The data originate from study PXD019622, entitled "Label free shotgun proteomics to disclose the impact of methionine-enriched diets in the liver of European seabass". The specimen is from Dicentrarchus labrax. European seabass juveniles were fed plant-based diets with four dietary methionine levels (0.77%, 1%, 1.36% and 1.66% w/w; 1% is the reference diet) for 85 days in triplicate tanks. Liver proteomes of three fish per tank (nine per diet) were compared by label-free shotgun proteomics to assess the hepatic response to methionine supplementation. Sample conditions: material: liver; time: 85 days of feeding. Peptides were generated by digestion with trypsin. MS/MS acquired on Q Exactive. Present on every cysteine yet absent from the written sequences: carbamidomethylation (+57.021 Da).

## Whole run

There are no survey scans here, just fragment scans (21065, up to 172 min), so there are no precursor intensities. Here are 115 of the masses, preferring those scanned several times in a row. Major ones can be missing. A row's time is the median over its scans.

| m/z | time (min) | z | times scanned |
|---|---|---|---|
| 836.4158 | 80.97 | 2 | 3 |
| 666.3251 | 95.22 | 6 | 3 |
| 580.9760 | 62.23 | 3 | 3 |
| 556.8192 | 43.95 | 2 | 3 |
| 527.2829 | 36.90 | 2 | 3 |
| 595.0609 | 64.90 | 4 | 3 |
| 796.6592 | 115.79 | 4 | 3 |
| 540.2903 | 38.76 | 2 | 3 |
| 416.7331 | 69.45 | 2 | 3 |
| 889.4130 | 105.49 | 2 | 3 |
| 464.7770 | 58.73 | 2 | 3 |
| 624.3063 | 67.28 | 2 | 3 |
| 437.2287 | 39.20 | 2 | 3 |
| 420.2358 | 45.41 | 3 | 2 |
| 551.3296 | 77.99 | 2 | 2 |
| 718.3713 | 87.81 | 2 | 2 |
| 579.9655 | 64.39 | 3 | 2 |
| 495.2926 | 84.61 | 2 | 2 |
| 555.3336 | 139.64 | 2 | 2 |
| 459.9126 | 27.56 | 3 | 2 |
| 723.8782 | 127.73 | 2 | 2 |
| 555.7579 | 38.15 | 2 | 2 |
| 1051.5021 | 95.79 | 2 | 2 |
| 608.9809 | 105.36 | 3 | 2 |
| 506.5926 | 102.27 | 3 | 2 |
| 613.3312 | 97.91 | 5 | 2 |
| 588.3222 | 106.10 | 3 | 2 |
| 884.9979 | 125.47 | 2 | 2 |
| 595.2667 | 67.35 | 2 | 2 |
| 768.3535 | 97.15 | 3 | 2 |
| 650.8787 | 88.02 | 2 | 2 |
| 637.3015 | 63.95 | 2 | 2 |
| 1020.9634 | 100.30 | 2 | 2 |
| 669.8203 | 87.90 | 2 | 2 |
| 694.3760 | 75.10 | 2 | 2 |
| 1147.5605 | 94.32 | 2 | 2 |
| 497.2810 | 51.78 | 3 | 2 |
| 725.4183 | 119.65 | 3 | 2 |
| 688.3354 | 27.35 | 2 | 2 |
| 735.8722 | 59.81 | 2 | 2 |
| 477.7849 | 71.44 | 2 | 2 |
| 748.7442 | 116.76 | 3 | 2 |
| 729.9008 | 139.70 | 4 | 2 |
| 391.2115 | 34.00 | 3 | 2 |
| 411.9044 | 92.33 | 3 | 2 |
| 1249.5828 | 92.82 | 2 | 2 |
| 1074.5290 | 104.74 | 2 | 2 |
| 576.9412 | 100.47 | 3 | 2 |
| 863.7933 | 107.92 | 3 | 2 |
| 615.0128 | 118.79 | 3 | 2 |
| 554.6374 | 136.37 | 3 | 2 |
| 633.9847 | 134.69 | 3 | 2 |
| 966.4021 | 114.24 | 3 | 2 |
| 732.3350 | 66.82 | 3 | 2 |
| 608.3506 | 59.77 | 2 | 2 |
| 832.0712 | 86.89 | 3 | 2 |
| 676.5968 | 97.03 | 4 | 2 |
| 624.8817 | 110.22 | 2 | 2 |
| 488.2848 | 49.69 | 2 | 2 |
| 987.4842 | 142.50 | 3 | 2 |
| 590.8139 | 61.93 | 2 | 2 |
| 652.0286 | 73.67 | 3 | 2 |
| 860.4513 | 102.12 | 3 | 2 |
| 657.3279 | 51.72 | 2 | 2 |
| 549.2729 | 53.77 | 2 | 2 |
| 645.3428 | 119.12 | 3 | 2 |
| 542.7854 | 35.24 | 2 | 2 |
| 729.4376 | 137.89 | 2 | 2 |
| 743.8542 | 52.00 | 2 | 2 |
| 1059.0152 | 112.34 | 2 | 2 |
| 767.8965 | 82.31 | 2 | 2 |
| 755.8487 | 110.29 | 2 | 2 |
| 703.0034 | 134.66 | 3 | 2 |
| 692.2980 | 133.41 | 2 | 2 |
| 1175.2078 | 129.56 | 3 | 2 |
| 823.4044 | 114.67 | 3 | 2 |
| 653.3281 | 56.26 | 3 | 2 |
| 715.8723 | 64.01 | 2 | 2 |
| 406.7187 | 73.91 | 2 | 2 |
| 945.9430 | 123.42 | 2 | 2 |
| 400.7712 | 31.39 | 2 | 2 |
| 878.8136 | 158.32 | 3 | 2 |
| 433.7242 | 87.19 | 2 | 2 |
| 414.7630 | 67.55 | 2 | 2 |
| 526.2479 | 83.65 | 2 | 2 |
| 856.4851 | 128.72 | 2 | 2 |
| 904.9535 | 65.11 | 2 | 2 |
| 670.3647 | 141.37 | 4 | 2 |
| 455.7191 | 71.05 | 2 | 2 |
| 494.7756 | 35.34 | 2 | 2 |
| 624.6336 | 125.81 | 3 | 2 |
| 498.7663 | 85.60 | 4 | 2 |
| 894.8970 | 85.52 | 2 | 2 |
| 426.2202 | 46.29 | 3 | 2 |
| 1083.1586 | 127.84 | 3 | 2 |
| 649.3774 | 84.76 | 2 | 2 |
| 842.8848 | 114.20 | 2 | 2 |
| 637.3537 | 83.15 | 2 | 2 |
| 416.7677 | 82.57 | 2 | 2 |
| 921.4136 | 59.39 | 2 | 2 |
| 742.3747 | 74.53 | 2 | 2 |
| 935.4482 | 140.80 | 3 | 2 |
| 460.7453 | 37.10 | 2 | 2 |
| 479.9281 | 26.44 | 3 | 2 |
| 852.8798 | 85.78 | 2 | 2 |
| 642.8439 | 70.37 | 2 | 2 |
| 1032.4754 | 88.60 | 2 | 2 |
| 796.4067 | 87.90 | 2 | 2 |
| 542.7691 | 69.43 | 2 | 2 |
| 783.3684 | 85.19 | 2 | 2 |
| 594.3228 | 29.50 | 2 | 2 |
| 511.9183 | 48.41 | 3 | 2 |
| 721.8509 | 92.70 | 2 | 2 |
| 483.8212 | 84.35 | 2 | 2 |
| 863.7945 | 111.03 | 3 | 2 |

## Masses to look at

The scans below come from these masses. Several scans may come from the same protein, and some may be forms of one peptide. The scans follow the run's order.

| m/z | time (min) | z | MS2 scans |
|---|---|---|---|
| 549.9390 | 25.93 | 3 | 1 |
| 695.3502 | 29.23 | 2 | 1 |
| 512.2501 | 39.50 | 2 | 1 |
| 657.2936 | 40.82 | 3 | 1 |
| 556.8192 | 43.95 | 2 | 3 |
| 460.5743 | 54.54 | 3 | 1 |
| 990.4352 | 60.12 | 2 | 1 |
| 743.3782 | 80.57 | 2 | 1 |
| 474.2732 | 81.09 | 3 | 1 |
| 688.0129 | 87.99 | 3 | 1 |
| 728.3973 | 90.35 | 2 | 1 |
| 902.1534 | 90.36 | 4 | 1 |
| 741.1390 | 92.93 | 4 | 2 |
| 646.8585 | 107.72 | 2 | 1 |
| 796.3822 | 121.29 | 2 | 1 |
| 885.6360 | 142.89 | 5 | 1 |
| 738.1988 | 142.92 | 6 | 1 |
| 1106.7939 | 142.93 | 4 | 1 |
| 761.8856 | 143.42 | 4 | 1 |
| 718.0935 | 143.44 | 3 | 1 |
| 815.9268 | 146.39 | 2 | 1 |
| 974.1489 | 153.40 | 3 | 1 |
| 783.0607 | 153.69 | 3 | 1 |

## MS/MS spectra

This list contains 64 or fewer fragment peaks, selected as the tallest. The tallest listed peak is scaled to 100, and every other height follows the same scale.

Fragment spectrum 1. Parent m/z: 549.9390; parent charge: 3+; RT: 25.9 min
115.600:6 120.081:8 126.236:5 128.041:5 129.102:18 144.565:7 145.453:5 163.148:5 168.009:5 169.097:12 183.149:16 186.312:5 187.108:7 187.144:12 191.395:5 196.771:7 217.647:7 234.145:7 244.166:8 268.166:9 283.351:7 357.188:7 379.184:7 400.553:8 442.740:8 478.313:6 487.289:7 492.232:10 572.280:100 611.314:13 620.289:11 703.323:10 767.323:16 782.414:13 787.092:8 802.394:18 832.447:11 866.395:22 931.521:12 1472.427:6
Ranking:
  REATNPLVM(+15.99)QEESK [0.99]
Protein: Protein disulfide-isomerase (pdia3, A0A8C4DMZ4)
Peak annotations: y1-H2O (129.10); y2 (234.15); b3 (357.19); y4 (492.23); b5 (572.28); y5 (620.29); y6-CH4SO (703.32); y6 (767.32); b7 (782.41); y7-CH4SO (802.39); y7 (866.40)

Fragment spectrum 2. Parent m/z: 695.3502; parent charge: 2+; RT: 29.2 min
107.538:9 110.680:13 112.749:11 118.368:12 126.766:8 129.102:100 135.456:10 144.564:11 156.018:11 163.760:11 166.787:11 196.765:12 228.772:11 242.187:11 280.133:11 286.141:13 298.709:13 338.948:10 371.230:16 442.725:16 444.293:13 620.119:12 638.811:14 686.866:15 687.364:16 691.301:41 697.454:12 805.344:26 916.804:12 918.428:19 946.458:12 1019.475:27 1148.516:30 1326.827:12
Ranking:
  LKETLNPQMCR [0.99]
Protein: Cytochrome P450 2K1 (A0A8C4HX89)
Peak annotations: b2 (242.19); b3 (371.23); y10++ (638.81); y5 (691.30); y6 (805.34); y7 (918.43); y8 (1019.48); y9 (1148.52)

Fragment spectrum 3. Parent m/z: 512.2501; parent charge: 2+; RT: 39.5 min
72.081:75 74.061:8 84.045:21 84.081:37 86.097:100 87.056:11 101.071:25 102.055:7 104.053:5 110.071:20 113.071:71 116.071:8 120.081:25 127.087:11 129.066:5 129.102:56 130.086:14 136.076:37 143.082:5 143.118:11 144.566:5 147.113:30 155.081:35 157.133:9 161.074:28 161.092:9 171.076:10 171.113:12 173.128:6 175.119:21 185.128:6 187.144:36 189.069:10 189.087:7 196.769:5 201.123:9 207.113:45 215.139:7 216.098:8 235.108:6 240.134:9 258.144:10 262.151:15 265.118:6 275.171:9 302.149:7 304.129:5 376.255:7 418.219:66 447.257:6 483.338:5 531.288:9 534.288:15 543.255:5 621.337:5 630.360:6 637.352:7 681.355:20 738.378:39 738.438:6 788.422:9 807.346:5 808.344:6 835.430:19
Ranking:
  GMPGFSTAQK [0.99]
Protein: Isovaleryl-CoA dehydrogenase, mitochondrial (ivd, A0A8C4HXF0)
Peak annotations: immonium T (74.06); immonium Q-NH3 (84.05); immonium K-NH3 (84.08); immonium Q (101.07); immonium M (104.05); immonium F (120.08); y1-H2O (129.10); y1-NH3 (130.09); y1 (147.11); a2 (161.07); b2 (189.07); y2-NH3 (258.14); y2 (275.17); int. PGF (302.15); y8++ (418.22); y4 (447.26); y5 (534.29); y6 (681.36); y7 (738.38); y8 (835.43)

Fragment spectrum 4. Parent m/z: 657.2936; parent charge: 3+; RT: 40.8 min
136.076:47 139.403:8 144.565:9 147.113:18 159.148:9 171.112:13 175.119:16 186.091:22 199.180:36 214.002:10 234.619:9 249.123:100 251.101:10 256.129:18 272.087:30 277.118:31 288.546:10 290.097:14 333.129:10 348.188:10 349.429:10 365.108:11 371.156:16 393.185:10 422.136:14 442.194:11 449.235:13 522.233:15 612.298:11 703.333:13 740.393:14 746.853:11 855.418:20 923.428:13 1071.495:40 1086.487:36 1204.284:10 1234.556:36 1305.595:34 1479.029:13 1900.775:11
Ranking:
  FEDSSVAYSEDKYTSNK [0.99]
Protein: Protein disulfide-isomerase (pdia3, A0A8C4DMZ4)
Peak annotations: immonium Y (136.08); y1 (147.11); int. VA (171.11); a2 (249.12); int. YS (251.10); int. DSS-H2O (272.09); b2 (277.12); int. DSS (290.10); y3 (348.19); y4 (449.24); y5 (612.30); y6 (740.39); y7 (855.42); y9 (1071.50); y10 (1234.56); y11 (1305.60)

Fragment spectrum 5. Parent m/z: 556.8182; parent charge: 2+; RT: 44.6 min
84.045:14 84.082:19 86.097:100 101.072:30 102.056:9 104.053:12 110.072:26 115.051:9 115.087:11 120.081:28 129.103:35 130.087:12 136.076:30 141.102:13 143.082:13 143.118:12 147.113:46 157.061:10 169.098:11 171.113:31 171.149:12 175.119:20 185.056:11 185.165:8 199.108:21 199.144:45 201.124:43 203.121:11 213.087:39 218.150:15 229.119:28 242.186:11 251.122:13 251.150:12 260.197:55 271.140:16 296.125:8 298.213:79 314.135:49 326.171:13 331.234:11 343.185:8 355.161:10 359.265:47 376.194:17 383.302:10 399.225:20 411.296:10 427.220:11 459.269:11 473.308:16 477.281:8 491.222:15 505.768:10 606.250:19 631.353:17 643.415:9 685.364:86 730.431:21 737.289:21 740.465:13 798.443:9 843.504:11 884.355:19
Ranking:
  LGSDPNVVIAK [0.99]
Protein: Protein disulfide-isomerase (pdia3, A0A8C4DMZ4)
Peak annotations: immonium K-NH3 (84.08); immonium L/I (86.10); y1-H2O (129.10); y1-NH3 (130.09); a2 (143.12); y1 (147.11); b2 (171.11); y2-NH3 (201.12); y2 (218.15); y3 (331.23); b4-H2O (355.16); y6 (643.42); y7 (740.47)
Likely co-fragmented peptide: VEFMDDSNR (2+), giving y1 (175.12); b2 (229.12); y3 (376.19); y4 (491.22); y5 (606.25); y6 (737.29); y7 (884.36)

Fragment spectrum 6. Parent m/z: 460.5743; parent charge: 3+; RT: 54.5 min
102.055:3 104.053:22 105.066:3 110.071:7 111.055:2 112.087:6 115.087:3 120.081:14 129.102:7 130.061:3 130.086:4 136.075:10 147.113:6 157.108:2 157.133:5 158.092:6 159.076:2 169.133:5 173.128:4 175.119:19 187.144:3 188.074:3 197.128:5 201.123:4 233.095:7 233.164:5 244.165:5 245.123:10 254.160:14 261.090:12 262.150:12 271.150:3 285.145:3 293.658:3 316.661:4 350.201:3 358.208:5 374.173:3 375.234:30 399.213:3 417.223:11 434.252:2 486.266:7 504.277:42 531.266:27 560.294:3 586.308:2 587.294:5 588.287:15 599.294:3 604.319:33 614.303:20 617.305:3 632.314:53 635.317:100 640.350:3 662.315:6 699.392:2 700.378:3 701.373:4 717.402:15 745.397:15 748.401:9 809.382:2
Ranking:
  RPYNTLMELSR [0.99]
Protein: Cytochrome P450 2K1 (A0A8C4HX89)
Peak annotations: immonium E (102.06); immonium M (104.05); immonium R-NH3 (112.09); immonium Y (136.08); y1-H2O (157.11); y1-NH3 (158.09); int. LS-CO (173.13); y1 (175.12); int. LS (201.12); int. ME-CO (233.10); y2-NH3 (245.12); b2 (254.16); int. ME (261.09); y2 (262.15); b5++ (316.66); y3-NH3 (358.21); int. LME (374.17); y3 (375.23); b3-H2O (399.21); b3 (417.22); y4-H2O (486.27); y4 (504.28); b4 (531.27); a5 (604.32); b5-H2O (614.30); y5-H2O (617.31); b5 (632.31); y5 (635.32); a6 (717.40); b6 (745.40); y6 (748.40)

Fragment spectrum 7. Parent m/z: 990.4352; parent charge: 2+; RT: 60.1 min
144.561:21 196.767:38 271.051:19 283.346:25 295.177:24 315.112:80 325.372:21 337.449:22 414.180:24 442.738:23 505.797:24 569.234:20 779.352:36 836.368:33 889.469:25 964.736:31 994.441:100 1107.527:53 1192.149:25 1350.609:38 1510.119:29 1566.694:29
Ranking:
  GPCVSENEIGTGGTCQWK [0.90]
Protein: Protein transport protein SEC23 (sec23a, A0A8P4FZ68)
Peak annotations: b3 (315.11); b4 (414.18); y6 (779.35); y7 (836.37); y9 (994.44); y10 (1107.53); y12 (1350.61); y14 (1566.69)

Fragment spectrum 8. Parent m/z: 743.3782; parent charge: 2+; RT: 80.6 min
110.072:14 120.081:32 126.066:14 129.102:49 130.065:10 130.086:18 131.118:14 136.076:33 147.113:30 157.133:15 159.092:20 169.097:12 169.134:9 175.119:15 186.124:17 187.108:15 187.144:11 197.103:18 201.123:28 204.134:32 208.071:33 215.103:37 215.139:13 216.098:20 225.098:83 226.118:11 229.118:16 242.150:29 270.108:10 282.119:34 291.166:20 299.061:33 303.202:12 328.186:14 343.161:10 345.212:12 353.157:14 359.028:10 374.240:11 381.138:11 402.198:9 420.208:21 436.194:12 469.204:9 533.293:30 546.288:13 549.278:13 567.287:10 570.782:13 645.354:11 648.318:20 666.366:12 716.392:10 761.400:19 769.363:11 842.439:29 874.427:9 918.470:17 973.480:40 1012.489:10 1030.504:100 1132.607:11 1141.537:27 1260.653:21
Ranking:
  VDIQGPDIDIEGSK [0.99]
Protein: PDZ domain-containing protein (A0A8P4KK15)
Peak annotations: y1-H2O (129.10); y1-NH3 (130.09); y1 (147.11); a2 (187.11); b2 (215.10); int. GPD (270.11); y3 (291.17); b3 (328.19); y4-H2O (402.20); y4 (420.21); y5 (533.29); y11-H2O++ (570.78); y6 (648.32); y7 (761.40); y9 (973.48); y10-H2O (1012.49); y10 (1030.50); y11-NH3 (1141.54)

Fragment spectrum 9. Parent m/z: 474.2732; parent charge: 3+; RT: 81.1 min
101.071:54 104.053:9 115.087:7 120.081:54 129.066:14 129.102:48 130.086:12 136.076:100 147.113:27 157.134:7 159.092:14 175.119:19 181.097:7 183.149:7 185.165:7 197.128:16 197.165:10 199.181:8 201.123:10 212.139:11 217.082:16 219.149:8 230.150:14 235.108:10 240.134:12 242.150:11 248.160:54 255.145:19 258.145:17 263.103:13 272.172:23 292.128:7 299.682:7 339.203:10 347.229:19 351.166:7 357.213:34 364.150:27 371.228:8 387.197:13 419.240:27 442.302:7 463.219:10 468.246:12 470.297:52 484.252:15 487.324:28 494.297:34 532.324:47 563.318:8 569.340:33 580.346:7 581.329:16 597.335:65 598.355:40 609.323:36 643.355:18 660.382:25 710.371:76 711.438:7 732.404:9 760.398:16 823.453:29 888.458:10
Ranking:
  KEVLQITDFVTK [0.99]
Protein: Cytochrome P450 2K1 (A0A8C4HX89)
Peak annotations: immonium Q (101.07); immonium F (120.08); y1-H2O (129.10); y1-NH3 (130.09); y1 (147.11); a2 (230.15); b2-H2O (240.13); y2 (248.16); b2 (258.15); b5++ (299.68); b3-H2O (339.20); y3 (347.23); b3 (357.21); int. TDF (364.15); a4 (442.30); int. TDFV (463.22); b4 (470.30); y4 (494.30); b5-H2O (580.35); b5-NH3 (581.33); b5 (598.36); y5 (609.32); y6 (710.37); b6 (711.44); y7 (823.45)

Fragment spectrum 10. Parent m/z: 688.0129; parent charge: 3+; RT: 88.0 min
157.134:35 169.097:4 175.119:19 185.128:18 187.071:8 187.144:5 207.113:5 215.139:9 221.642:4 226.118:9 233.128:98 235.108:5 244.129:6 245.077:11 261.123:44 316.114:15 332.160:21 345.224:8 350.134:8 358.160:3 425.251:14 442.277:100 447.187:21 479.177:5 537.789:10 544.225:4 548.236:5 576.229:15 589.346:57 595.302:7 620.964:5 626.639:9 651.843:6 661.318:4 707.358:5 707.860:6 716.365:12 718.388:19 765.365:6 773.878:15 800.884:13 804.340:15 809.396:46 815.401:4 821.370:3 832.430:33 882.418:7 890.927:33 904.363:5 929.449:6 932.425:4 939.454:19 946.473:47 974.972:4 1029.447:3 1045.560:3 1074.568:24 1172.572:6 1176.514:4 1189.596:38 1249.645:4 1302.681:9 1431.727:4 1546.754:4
Ranking:
  LAPYADEIDKNNEFPGLR [0.99]
Protein: Isovaleryl-CoA dehydrogenase, mitochondrial (ivd, A0A8C4HXF0)
Peak annotations: a2 (157.13); int. AP (169.10); y1 (175.12); b2 (185.13); int. AD (187.07); int. YA-CO (207.11); y4++ (221.64); int. PY-CO (233.13); int. YA (235.11); int. DK (244.13); int. DE (245.08); int. PY (261.12); int. ADE (316.11); int. APY (332.16); y3 (345.22); int. YAD (350.13); int. DEI (358.16); y4-NH3 (425.25); y4 (442.28); int. PYAD (447.19); int. YADE (479.18); y9++ (537.79); int. PYADE (576.23); y5 (589.35); y10++ (595.30); y16+++ (626.64); y11++ (651.84); y12-H2O++ (707.36); y12-H2O++ isotope (707.86); y12++ (716.37); y6 (718.39); y13-NH3++ (765.37); y13++ (773.88); y14-NH3++ (800.88); y14++ (809.40); y7-NH3 (815.40); y7 (832.43); y15-NH3++ (882.42); y15++ (890.93); y8-NH3 (929.45); y16++ (939.45); y8 (946.47); y17++ (974.97); y9 (1074.57); y10-NH3 (1172.57); y10 (1189.60); y11 (1302.68); y12 (1431.73); y13 (1546.75)

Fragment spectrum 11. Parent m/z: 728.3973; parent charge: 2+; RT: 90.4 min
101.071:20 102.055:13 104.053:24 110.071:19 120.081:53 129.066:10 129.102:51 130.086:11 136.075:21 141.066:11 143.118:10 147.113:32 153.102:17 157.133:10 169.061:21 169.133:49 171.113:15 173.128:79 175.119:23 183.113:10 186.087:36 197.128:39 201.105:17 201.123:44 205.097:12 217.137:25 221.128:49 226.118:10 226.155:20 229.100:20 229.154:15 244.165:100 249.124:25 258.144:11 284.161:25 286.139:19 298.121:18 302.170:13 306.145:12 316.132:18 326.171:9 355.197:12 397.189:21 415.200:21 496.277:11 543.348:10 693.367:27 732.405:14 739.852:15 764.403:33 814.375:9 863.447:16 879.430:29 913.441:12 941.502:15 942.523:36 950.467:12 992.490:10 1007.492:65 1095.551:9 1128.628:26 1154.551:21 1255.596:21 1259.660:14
Ranking:
  VPMSVGNLDVTVPK [0.99]
Protein: PDZ domain-containing protein (A0A8P4KK15)
Peak annotations: immonium M (104.05); y1-H2O (129.10); y1-NH3 (130.09); y1 (147.11); a2 (169.13); b2 (197.13); y2-H2O (226.16); y2 (244.17); int. PMS-H2O (298.12); int. PMS (316.13); b4-H2O (397.19); b4 (415.20); y5 (543.35); b9 (913.44); y9 (942.52); b11-H2O (1095.55); y11 (1128.63); y12 (1259.66)

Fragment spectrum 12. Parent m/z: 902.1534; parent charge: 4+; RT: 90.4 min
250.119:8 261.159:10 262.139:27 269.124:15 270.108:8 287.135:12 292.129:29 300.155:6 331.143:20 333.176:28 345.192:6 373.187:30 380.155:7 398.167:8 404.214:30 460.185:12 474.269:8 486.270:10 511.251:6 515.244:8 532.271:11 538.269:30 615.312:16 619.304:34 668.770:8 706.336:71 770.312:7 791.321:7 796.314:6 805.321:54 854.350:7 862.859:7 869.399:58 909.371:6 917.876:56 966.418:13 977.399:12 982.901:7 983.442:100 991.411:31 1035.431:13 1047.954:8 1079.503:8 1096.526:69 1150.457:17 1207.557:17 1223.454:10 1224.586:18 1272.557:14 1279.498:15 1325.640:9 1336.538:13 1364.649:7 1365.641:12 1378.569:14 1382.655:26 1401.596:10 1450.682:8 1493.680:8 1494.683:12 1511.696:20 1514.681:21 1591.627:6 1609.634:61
Ranking:
  ACVEN(+0.98)GAHHMDISGEPQFLEGTQLNYSSQAADK [0.90]
Protein: Saccharopine dehydrogenase-like oxidoreductase (LOC127351551, A0A8C4GH44)
Peak annotations: int. FL (261.16); y2 (262.14); int. GTQ-H2O (269.12); int. GTQ (287.14); int. LEG (300.16); b3 (331.14); y3 (333.18); int. PQF (373.19); y4 (404.21); b4 (460.19); int. PQFL (486.27); y5-NH3 (515.24); y5 (532.27); int. PQFLE (615.31); y6 (619.30); b12++ (668.77); y7 (706.34); b15-H2O++ (796.31); b15++ (805.32); y8 (869.40); b17-NH3++ (909.37); b17++ (917.88); y9-NH3 (966.42); b18-NH3++ (982.90); y9 (983.44); b18++ (991.41); b19++ (1047.95); y10-NH3 (1079.50); y10 (1096.53); y11-NH3 (1207.56); b11 (1223.45); y11 (1224.59); y12 (1325.64); b12 (1336.54); y13-H2O (1364.65); y13 (1382.66); y14-H2O (1493.68); y14-H2O isotope (1494.68); y14 (1511.70); b15-H2O (1591.63); b15 (1609.63)

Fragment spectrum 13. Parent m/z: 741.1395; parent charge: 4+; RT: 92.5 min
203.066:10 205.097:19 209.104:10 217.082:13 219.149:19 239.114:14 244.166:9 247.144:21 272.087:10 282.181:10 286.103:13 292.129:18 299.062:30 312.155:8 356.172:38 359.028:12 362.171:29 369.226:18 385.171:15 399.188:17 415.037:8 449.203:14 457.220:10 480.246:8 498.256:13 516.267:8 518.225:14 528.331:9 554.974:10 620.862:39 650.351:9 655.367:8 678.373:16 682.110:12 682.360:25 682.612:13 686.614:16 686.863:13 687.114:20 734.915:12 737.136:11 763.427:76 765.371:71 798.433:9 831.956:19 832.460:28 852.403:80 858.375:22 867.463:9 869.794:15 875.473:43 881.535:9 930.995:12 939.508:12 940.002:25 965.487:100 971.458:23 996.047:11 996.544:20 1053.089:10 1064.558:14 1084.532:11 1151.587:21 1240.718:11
Ranking:
  FAHTNSEALLQSHGIDGEGVILFRPPR [0.90]
Protein: Protein disulfide-isomerase (pdia3, A0A8C4DMZ4)
Peak annotations: b3 (356.17); y3 (369.23); b7-H2O++ (385.17); b4 (457.22); y15+++ (554.97); y11++ (620.86); y5-NH3 (655.37); y12++ (678.37); y25++++ (686.61); y25++++ isotope (686.86); y25++++ 2nd isotope (687.11); y13++ (734.92); y14++ (763.43); y15++ (831.96); y15++ isotope (832.46); b16-H2O++ (852.40); b8 (858.38); y16++ (875.47); y7-NH3 (881.54); y17-NH3++ (931.00); y17++ (939.51); y17++ isotope (940.00); b9 (971.46); y18++ (996.05); y18++ isotope (996.54); b10 (1084.53); y11 (1240.72)

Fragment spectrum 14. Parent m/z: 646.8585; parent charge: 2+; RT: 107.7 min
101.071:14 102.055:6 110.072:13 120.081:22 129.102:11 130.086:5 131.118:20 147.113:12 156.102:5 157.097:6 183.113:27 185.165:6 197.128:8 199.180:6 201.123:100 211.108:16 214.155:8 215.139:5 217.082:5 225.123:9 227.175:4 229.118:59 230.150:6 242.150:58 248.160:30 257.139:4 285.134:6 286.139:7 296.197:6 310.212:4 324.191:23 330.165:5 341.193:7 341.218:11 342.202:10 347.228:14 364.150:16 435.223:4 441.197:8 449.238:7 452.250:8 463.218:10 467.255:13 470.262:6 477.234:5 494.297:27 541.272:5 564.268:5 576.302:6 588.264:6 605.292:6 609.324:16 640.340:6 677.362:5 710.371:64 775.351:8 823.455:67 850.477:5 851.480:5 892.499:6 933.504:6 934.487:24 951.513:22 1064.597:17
Against scan 9, the neutral mass is about 128.10 Da lighter. Shared peaks include scan 9's y1, y2, y3, y4, y5, y6 and y7. Moved by the same mass: that scan's b3 to 229.12 (b2 here), b4 to 342.20 (b3 here), b5 to 470.26 (b4 here).
Ranking:
  EVLQITDFVTK [0.99]
Protein: Cytochrome P450 2K1 (A0A8C4HX89)
Peak annotations: immonium Q (101.07); a1 (102.06); immonium F (120.08); y1-H2O (129.10); y1-NH3 (130.09); y1 (147.11); int. IT-H2O (197.13); a2 (201.12); b2-H2O (211.11); int. LQ-CO (214.16); int. IT (215.14); int. TD (217.08); b2 (229.12); y2-H2O (230.15); int. LQ (242.15); y2 (248.16); b3-H2O (324.19); int. ITD (330.17); int. VLQ (341.22); b3 (342.20); y3 (347.23); int. TDF (364.15); b4-H2O (452.25); int. TDFV (463.22); y8-H2O++ (467.26); b4 (470.26); int. ITDF (477.23); y4 (494.30); y5 (609.32); y6 (710.37); y7 (823.46); y8-H2O (933.50); y8-NH3 (934.49); y8 (951.51); y9 (1064.60)
Likely co-fragmented peptide: HFATFGNLSTNAAILGNPLVAEHGK (4+), giving b2 (285.13); y3 (341.19); y5 (541.27); y6 (640.34); b7 (775.35); y8 (850.48)

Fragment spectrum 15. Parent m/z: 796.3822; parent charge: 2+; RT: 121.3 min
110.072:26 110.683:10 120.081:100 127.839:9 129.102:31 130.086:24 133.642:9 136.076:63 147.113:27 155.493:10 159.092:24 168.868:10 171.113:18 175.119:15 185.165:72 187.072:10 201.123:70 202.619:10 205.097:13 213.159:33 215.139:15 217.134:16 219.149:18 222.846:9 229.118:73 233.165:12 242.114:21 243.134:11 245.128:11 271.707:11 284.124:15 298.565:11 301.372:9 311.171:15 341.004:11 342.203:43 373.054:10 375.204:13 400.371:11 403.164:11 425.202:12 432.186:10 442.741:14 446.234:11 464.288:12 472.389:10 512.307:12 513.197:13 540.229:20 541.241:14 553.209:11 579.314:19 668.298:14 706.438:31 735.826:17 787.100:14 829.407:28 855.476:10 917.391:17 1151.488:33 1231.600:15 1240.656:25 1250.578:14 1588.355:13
Ranking:
  DLLVAYYDVDYDK [0.99]
Protein: Protein disulfide-isomerase (pdia3, A0A8C4DMZ4)
Peak annotations: y1-H2O (129.10); y1-NH3 (130.09); immonium Y (136.08); y1 (147.11); a2 (201.12); b2 (229.12); b3 (342.20); y3 (425.20); b5 (512.31); int. AYYD (513.20); y4 (540.23); y7 (917.39); y9 (1151.49)

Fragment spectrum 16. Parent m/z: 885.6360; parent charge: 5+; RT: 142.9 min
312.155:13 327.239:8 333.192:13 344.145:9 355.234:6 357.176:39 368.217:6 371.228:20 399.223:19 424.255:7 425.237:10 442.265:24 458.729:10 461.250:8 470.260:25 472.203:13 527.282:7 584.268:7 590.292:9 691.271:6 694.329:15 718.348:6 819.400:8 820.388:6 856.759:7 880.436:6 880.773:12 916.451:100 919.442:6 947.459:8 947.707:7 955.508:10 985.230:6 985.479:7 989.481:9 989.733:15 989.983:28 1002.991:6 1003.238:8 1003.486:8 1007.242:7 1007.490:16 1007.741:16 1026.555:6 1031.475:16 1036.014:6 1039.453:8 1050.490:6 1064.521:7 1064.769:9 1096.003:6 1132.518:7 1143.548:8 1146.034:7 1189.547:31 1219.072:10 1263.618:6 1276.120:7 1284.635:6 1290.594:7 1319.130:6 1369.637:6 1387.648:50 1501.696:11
Ranking:
  GLDLAGLLDDLEKAPEHSIFVLHACAHNPTGTDPTQEQWK [0.90]
Protein: Aspartate aminotransferase (A0A8C4DXH3)
Peak annotations: y2 (333.19); int. LDD (344.15); int. LAGL (355.23); int. DLAG (357.18); a4 (371.23); b4 (399.22); a5 (442.27); y7++ (458.73); y3 (461.25); b5 (470.26); int. PTGTD (472.20); b6 (527.28); int. PTQEQ (584.27); y4 (590.29); y12++ (694.33); y5 (718.35); y6 (819.40); y7 (916.45); y8 (1031.48); y18++ (1039.45); y19++ (1096.00); y9 (1132.52); y10 (1189.55); y21++ (1219.07); y11 (1290.59); y23++ (1319.13); y12-H2O (1369.64); y12 (1387.65); y13 (1501.70)

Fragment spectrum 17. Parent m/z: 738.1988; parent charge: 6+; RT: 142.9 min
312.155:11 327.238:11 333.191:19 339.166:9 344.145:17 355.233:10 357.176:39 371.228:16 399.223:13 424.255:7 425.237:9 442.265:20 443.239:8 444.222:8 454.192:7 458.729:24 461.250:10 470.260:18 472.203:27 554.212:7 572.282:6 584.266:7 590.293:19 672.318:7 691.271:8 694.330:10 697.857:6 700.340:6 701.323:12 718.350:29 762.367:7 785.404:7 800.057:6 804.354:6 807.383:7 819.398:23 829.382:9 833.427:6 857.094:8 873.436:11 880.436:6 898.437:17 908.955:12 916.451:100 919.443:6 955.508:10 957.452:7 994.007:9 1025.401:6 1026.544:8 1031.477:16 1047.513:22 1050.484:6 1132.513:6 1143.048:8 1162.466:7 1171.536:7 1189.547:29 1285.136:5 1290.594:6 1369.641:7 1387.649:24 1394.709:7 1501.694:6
Same neutral mass as scan 16, at another charge and at about the same time. Shared peaks include scan 16's y7, y7++, y8, y10, y11, y12, y12++ and y13.
Ranking:
  GLDLAGLLDDLEKAPEHSIFVLHACAHNPTGTDPTQEQWK [0.90]
Protein: Aspartate aminotransferase (A0A8C4DXH3)
Peak annotations: y2 (333.19); int. LDD (344.15); int. LAGL (355.23); int. DLAG (357.18); a4 (371.23); b4 (399.22); a5 (442.27); y3-H2O (443.24); y3-NH3 (444.22); y7++ (458.73); y3 (461.25); b5 (470.26); int. PTGTD (472.20); y4-H2O (572.28); int. PTQEQ (584.27); y4 (590.29); y12++ (694.33); y5-H2O (700.34); y5-NH3 (701.32); y5 (718.35); y6 (819.40); y7-H2O (898.44); y7 (916.45); y8 (1031.48); y10-H2O (1171.54); y10 (1189.55); y11 (1290.59); y12-H2O (1369.64); y12 (1387.65); y13 (1501.69)

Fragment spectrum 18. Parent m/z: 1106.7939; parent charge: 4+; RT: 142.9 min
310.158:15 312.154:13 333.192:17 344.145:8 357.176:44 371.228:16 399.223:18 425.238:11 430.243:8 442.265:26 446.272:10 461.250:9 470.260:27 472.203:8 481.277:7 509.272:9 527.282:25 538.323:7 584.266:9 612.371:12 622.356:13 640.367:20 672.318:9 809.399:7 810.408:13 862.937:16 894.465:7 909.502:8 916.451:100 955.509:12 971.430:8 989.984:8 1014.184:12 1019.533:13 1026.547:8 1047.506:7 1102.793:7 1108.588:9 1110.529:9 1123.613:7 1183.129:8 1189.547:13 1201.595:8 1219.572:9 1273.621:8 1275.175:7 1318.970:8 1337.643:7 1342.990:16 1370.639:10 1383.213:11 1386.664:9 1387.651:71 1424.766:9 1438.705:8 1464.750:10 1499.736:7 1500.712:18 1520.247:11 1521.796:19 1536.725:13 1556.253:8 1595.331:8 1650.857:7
Same neutral mass as scan 17, at another charge and at about the same time. Shared peaks include scan 17's b4, b5, y2, y3, y7, y10 and y12.
Ranking:
  GLDLAGLLDDLEKAPEHSIFVLHACAHNPTGTDPTQEQWK [0.90]
Protein: Aspartate aminotransferase (A0A8C4DXH3)
Peak annotations: y2 (333.19); int. LDD (344.15); int. DLAG (357.18); a4 (371.23); b4 (399.22); a5 (442.27); y3 (461.25); b5 (470.26); int. PTGTD (472.20); b6-H2O (509.27); b6 (527.28); int. PTQEQ (584.27); a7 (612.37); b7-H2O (622.36); b7 (640.37); b17++ (894.47); y7 (916.45); b21-H2O++ (1108.59); y10 (1189.55); y35+++ (1318.97); y12 (1387.65); b14 (1424.77); y26++ (1500.71); b16 (1650.86)

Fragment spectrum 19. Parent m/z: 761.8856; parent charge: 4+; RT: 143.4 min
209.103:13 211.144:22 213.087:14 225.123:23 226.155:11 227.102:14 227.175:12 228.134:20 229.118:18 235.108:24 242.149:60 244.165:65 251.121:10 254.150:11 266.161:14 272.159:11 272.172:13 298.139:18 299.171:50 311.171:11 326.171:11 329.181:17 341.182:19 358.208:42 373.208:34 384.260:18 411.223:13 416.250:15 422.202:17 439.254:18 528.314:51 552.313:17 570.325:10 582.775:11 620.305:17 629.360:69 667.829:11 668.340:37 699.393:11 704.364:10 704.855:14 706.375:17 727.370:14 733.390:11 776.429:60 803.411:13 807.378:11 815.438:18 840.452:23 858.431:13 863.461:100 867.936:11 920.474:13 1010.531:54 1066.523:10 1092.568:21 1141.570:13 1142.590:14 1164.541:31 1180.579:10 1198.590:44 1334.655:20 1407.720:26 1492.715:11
Ranking:
  LQGLGTPGTWDHITQQIGMFSFTGLNPK [0.90]
Protein: Aspartate aminotransferase (A0A8C4DXH3)
Peak annotations: b2-NH3 (225.12); y2-H2O (226.16); int. LN (228.13); int. FS (235.11); b2 (242.15); y2 (244.17); int. LGT-H2O (254.15); int. LGT (272.16); b3 (299.17); int. GLGT (329.18); y3-NH3 (341.18); y3 (358.21); y5 (528.31); b6-H2O (552.31); b6 (570.33); y6 (629.36); y7 (776.43); b15++ (803.41); b16-H2O++ (858.43); y8 (863.46); y9 (1010.53); y10 (1141.57); y11-H2O (1180.58); y11 (1198.59)

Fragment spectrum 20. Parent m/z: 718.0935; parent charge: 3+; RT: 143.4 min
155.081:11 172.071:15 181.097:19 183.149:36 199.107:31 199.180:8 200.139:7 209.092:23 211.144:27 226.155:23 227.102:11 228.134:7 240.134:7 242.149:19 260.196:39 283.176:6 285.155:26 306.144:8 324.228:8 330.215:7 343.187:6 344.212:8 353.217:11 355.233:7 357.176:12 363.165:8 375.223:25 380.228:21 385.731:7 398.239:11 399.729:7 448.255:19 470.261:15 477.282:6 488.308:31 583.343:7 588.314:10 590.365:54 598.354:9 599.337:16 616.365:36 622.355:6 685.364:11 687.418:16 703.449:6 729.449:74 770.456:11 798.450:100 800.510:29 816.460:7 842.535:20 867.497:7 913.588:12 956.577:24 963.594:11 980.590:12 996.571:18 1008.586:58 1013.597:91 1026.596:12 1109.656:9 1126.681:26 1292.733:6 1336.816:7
Ranking:
  EPPGPKPLPLLGNLLQLDLK [0.99]
Protein: Cytochrome P450 2K1 (A0A8C4HX89)
Peak annotations: int. PG (155.08); int. GN (172.07); int. PL-CO (183.15); a2 (199.11); int. NL-CO (200.14); b2-H2O (209.09); int. PL (211.14); int. PK (226.16); b2 (227.10); int. NL (228.13); int. LQ (242.15); y2 (260.20); int. GPK (283.18); int. LGN (285.16); b3-H2O (306.14); int. LPL (324.23); b7-H2O++ (343.19); int. LLQ (355.23); int. QLD (357.18); b4-H2O (363.17); y3 (375.22); int. PGPK (380.23); int. LLGN (398.24); b8-H2O++ (399.73); b9-H2O++ (448.26); int. LQLD (470.26); int. PPGPK (477.28); y4 (488.31); b6-H2O (588.31); int. PGPKPL (590.37); y5-H2O (598.35); y5-NH3 (599.34); y5 (616.37); b7-H2O (685.36); y6 (729.45); b8-H2O (798.45); b8 (816.46); y7 (842.54); y8 (956.58); y18++ (963.59); y9-NH3 (996.57); b10-H2O (1008.59); y9 (1013.60); b10 (1026.60); y10-NH3 (1109.66); y10 (1126.68); b13-H2O (1292.73); y12 (1336.82)

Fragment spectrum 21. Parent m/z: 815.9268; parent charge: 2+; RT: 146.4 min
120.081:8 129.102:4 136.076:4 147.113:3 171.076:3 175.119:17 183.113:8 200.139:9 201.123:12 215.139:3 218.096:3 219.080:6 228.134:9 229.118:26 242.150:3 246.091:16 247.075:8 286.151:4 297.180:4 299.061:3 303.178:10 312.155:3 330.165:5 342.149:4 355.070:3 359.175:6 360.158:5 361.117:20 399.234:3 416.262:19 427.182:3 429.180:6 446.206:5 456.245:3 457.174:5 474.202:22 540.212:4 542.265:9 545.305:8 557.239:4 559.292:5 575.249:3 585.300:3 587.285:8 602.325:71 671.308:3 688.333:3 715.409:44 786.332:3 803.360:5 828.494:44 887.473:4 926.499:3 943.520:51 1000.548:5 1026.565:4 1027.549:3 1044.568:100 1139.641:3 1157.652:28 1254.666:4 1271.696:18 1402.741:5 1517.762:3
Ranking:
  IDMNLTDLLGELQR [0.99]
Protein: Protein transport protein SEC23 (sec23a, A0A8P4FZ68)
Peak annotations: y1 (175.12); int. NL-CO (200.14); a2 (201.12); int. LT (215.14); int. MN-CO (218.10); int. DM-CO (219.08); int. NL (228.13); b2 (229.12); int. LQ (242.15); int. MN (246.09); int. DM (247.08); y2-NH3 (286.15); y2 (303.18); int. LTD-H2O (312.16); int. LTD (330.17); b3-H2O (342.15); int. MNL (359.18); b3 (360.16); int. DMN (361.12); y3-NH3 (399.23); y3 (416.26); a4 (446.21); b4-NH3 (457.17); b4 (474.20); y4 (545.31); a5 (559.29); y5-NH3 (585.30); b5 (587.29); y5 (602.33); b6-NH3 (671.31); b6 (688.33); y6 (715.41); b7-NH3 (786.33); b7 (803.36); y7 (828.49); y8-NH3 (926.50); y8 (943.52); y9-H2O (1026.57); y9-NH3 (1027.55); y9 (1044.57); y10-H2O (1139.64); y10 (1157.65); y11-NH3 (1254.67); y11 (1271.70); y12 (1402.74); y13 (1517.76)

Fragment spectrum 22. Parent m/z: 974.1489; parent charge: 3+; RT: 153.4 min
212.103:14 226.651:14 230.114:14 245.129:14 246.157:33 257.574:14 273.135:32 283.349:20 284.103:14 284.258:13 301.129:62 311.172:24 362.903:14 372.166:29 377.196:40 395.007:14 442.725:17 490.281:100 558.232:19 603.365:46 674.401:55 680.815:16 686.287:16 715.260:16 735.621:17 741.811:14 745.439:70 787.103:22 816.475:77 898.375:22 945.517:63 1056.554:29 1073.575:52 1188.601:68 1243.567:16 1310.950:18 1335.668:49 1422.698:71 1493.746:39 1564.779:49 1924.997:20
Ranking:
  NWADAQTQIQSIAASFDQEAAAILMAR [0.99]
Protein: Protein transport protein SEC23 (sec23a, A0A8P4FZ68)
Peak annotations: int. QT-H2O (212.10); int. QT (230.11); int. LM (245.13); y2 (246.16); a2 (273.14); b2-NH3 (284.10); b2 (301.13); b3 (372.17); y3 (377.20); y4 (490.28); b5 (558.23); y5 (603.37); y6 (674.40); b6 (686.29); y7 (745.44); y8 (816.48); b8-NH3 (898.38); y9 (945.52); y10-NH3 (1056.55); y10 (1073.58); y11 (1188.60); b11 (1243.57); y12 (1335.67); y13 (1422.70); y14 (1493.75); y15 (1564.78)

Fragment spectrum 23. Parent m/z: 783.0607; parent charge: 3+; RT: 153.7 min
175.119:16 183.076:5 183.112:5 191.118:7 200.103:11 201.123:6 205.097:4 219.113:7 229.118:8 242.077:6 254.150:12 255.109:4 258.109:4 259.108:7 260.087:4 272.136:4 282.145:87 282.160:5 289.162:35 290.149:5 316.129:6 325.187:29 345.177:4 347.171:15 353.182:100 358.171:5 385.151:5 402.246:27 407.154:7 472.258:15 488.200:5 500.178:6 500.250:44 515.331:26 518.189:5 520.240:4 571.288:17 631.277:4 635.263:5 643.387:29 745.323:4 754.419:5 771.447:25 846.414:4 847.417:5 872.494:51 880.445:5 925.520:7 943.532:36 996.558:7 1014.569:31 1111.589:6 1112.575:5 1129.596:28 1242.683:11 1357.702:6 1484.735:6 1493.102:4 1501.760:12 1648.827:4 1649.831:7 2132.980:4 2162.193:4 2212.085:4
Ranking: no confident match

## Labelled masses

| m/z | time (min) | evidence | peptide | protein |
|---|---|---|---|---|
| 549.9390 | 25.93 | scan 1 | REATNPLVM(+15.99)QEESK | pdia3 |
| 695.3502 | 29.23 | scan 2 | LKETLNPQMCR | Cytochrome P450 2K1 (A0A8C4HX89) |
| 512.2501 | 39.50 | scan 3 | GMPGFSTAQK | ivd |
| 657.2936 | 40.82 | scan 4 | FEDSSVAYSEDKYTSNK | pdia3 |
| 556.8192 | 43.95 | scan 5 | LGSDPNVVIAK | pdia3 |
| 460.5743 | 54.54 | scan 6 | RPYNTLMELSR | Cytochrome P450 2K1 (A0A8C4HX89) |
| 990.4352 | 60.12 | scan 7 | GPCVSENEIGTGGTCQWK | sec23a |
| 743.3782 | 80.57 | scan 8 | VDIQGPDIDIEGSK | PDZ domain-containing protein (A0A8P4KK15) |
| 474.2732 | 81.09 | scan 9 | KEVLQITDFVTK | Cytochrome P450 2K1 (A0A8C4HX89) |
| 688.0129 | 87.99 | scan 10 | LAPYADEIDKNNEFPGLR | ivd |
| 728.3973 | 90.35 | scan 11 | VPMSVGNLDVTVPK | PDZ domain-containing protein (A0A8P4KK15) |
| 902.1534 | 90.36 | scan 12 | ACVEN(+0.98)GAHHMDISGEPQFLEGTQLNYSSQAADK | Saccharopine dehydrogenase-like oxidoreductase (A0A8C4GH44) |
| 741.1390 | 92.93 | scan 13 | FAHTNSEALLQSHGIDGEGVILFRPPR | pdia3 |
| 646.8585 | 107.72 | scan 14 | EVLQITDFVTK | Cytochrome P450 2K1 (A0A8C4HX89) |
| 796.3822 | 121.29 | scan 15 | DLLVAYYDVDYDK | pdia3 |
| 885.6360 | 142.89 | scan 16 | GLDLAGLLDDLEKAPEHSIFVLHACAHNPTGTDPTQEQWK | Aspartate aminotransferase (A0A8C4DXH3) |
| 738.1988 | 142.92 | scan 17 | GLDLAGLLDDLEKAPEHSIFVLHACAHNPTGTDPTQEQWK | Aspartate aminotransferase (A0A8C4DXH3) |
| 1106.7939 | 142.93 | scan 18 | GLDLAGLLDDLEKAPEHSIFVLHACAHNPTGTDPTQEQWK | Aspartate aminotransferase (A0A8C4DXH3) |
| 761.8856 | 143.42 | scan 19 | LQGLGTPGTWDHITQQIGMFSFTGLNPK | Aspartate aminotransferase (A0A8C4DXH3) |
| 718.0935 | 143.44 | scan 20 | EPPGPKPLPLLGNLLQLDLK | Cytochrome P450 2K1 (A0A8C4HX89) |
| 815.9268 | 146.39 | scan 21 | IDMNLTDLLGELQR | sec23a |
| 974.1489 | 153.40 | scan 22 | NWADAQTQIQSIAASFDQEAAAILMAR | sec23a |
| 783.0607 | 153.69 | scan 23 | unassigned | - |

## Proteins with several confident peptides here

- Scans 1, 4, 5, 13 and 15: 5 peptides of Protein disulfide-isomerase (pdia3, A0A8C4DMZ4). These scans cover residues 181-207, 212-228, 256-268, 420-430 and 479-492 of its 508 residues.
- Scans 2, 6, 9, 14 and 20: 5 peptides of Cytochrome P450 2K1 (A0A8C4HX89). These scans cover residues 42-72, 243-254 and 263-273 of its 504 residues.
- Scans 3 and 10: 2 peptides of Isovaleryl-CoA dehydrogenase, mitochondrial (ivd, A0A8C4HXF0). These scans cover residues 49-66 and 236-245 of its 429 residues.
- Scans 7, 21 and 22: 3 peptides of Protein transport protein SEC23 (sec23a, A0A8P4FZ68). These scans cover residues 235-248, 429-446 and 501-527 of its 770 residues.
- Scans 8 and 11: 2 peptides of PDZ domain-containing protein (A0A8P4KK15). These scans cover residues 556-569 and 1566-1579 of its 6551 residues.
- Scans 16, 17, 18 and 19: 2 peptides of Aspartate aminotransferase (A0A8C4DXH3). These scans cover residues 171-210 and 327-354 of its 398 residues.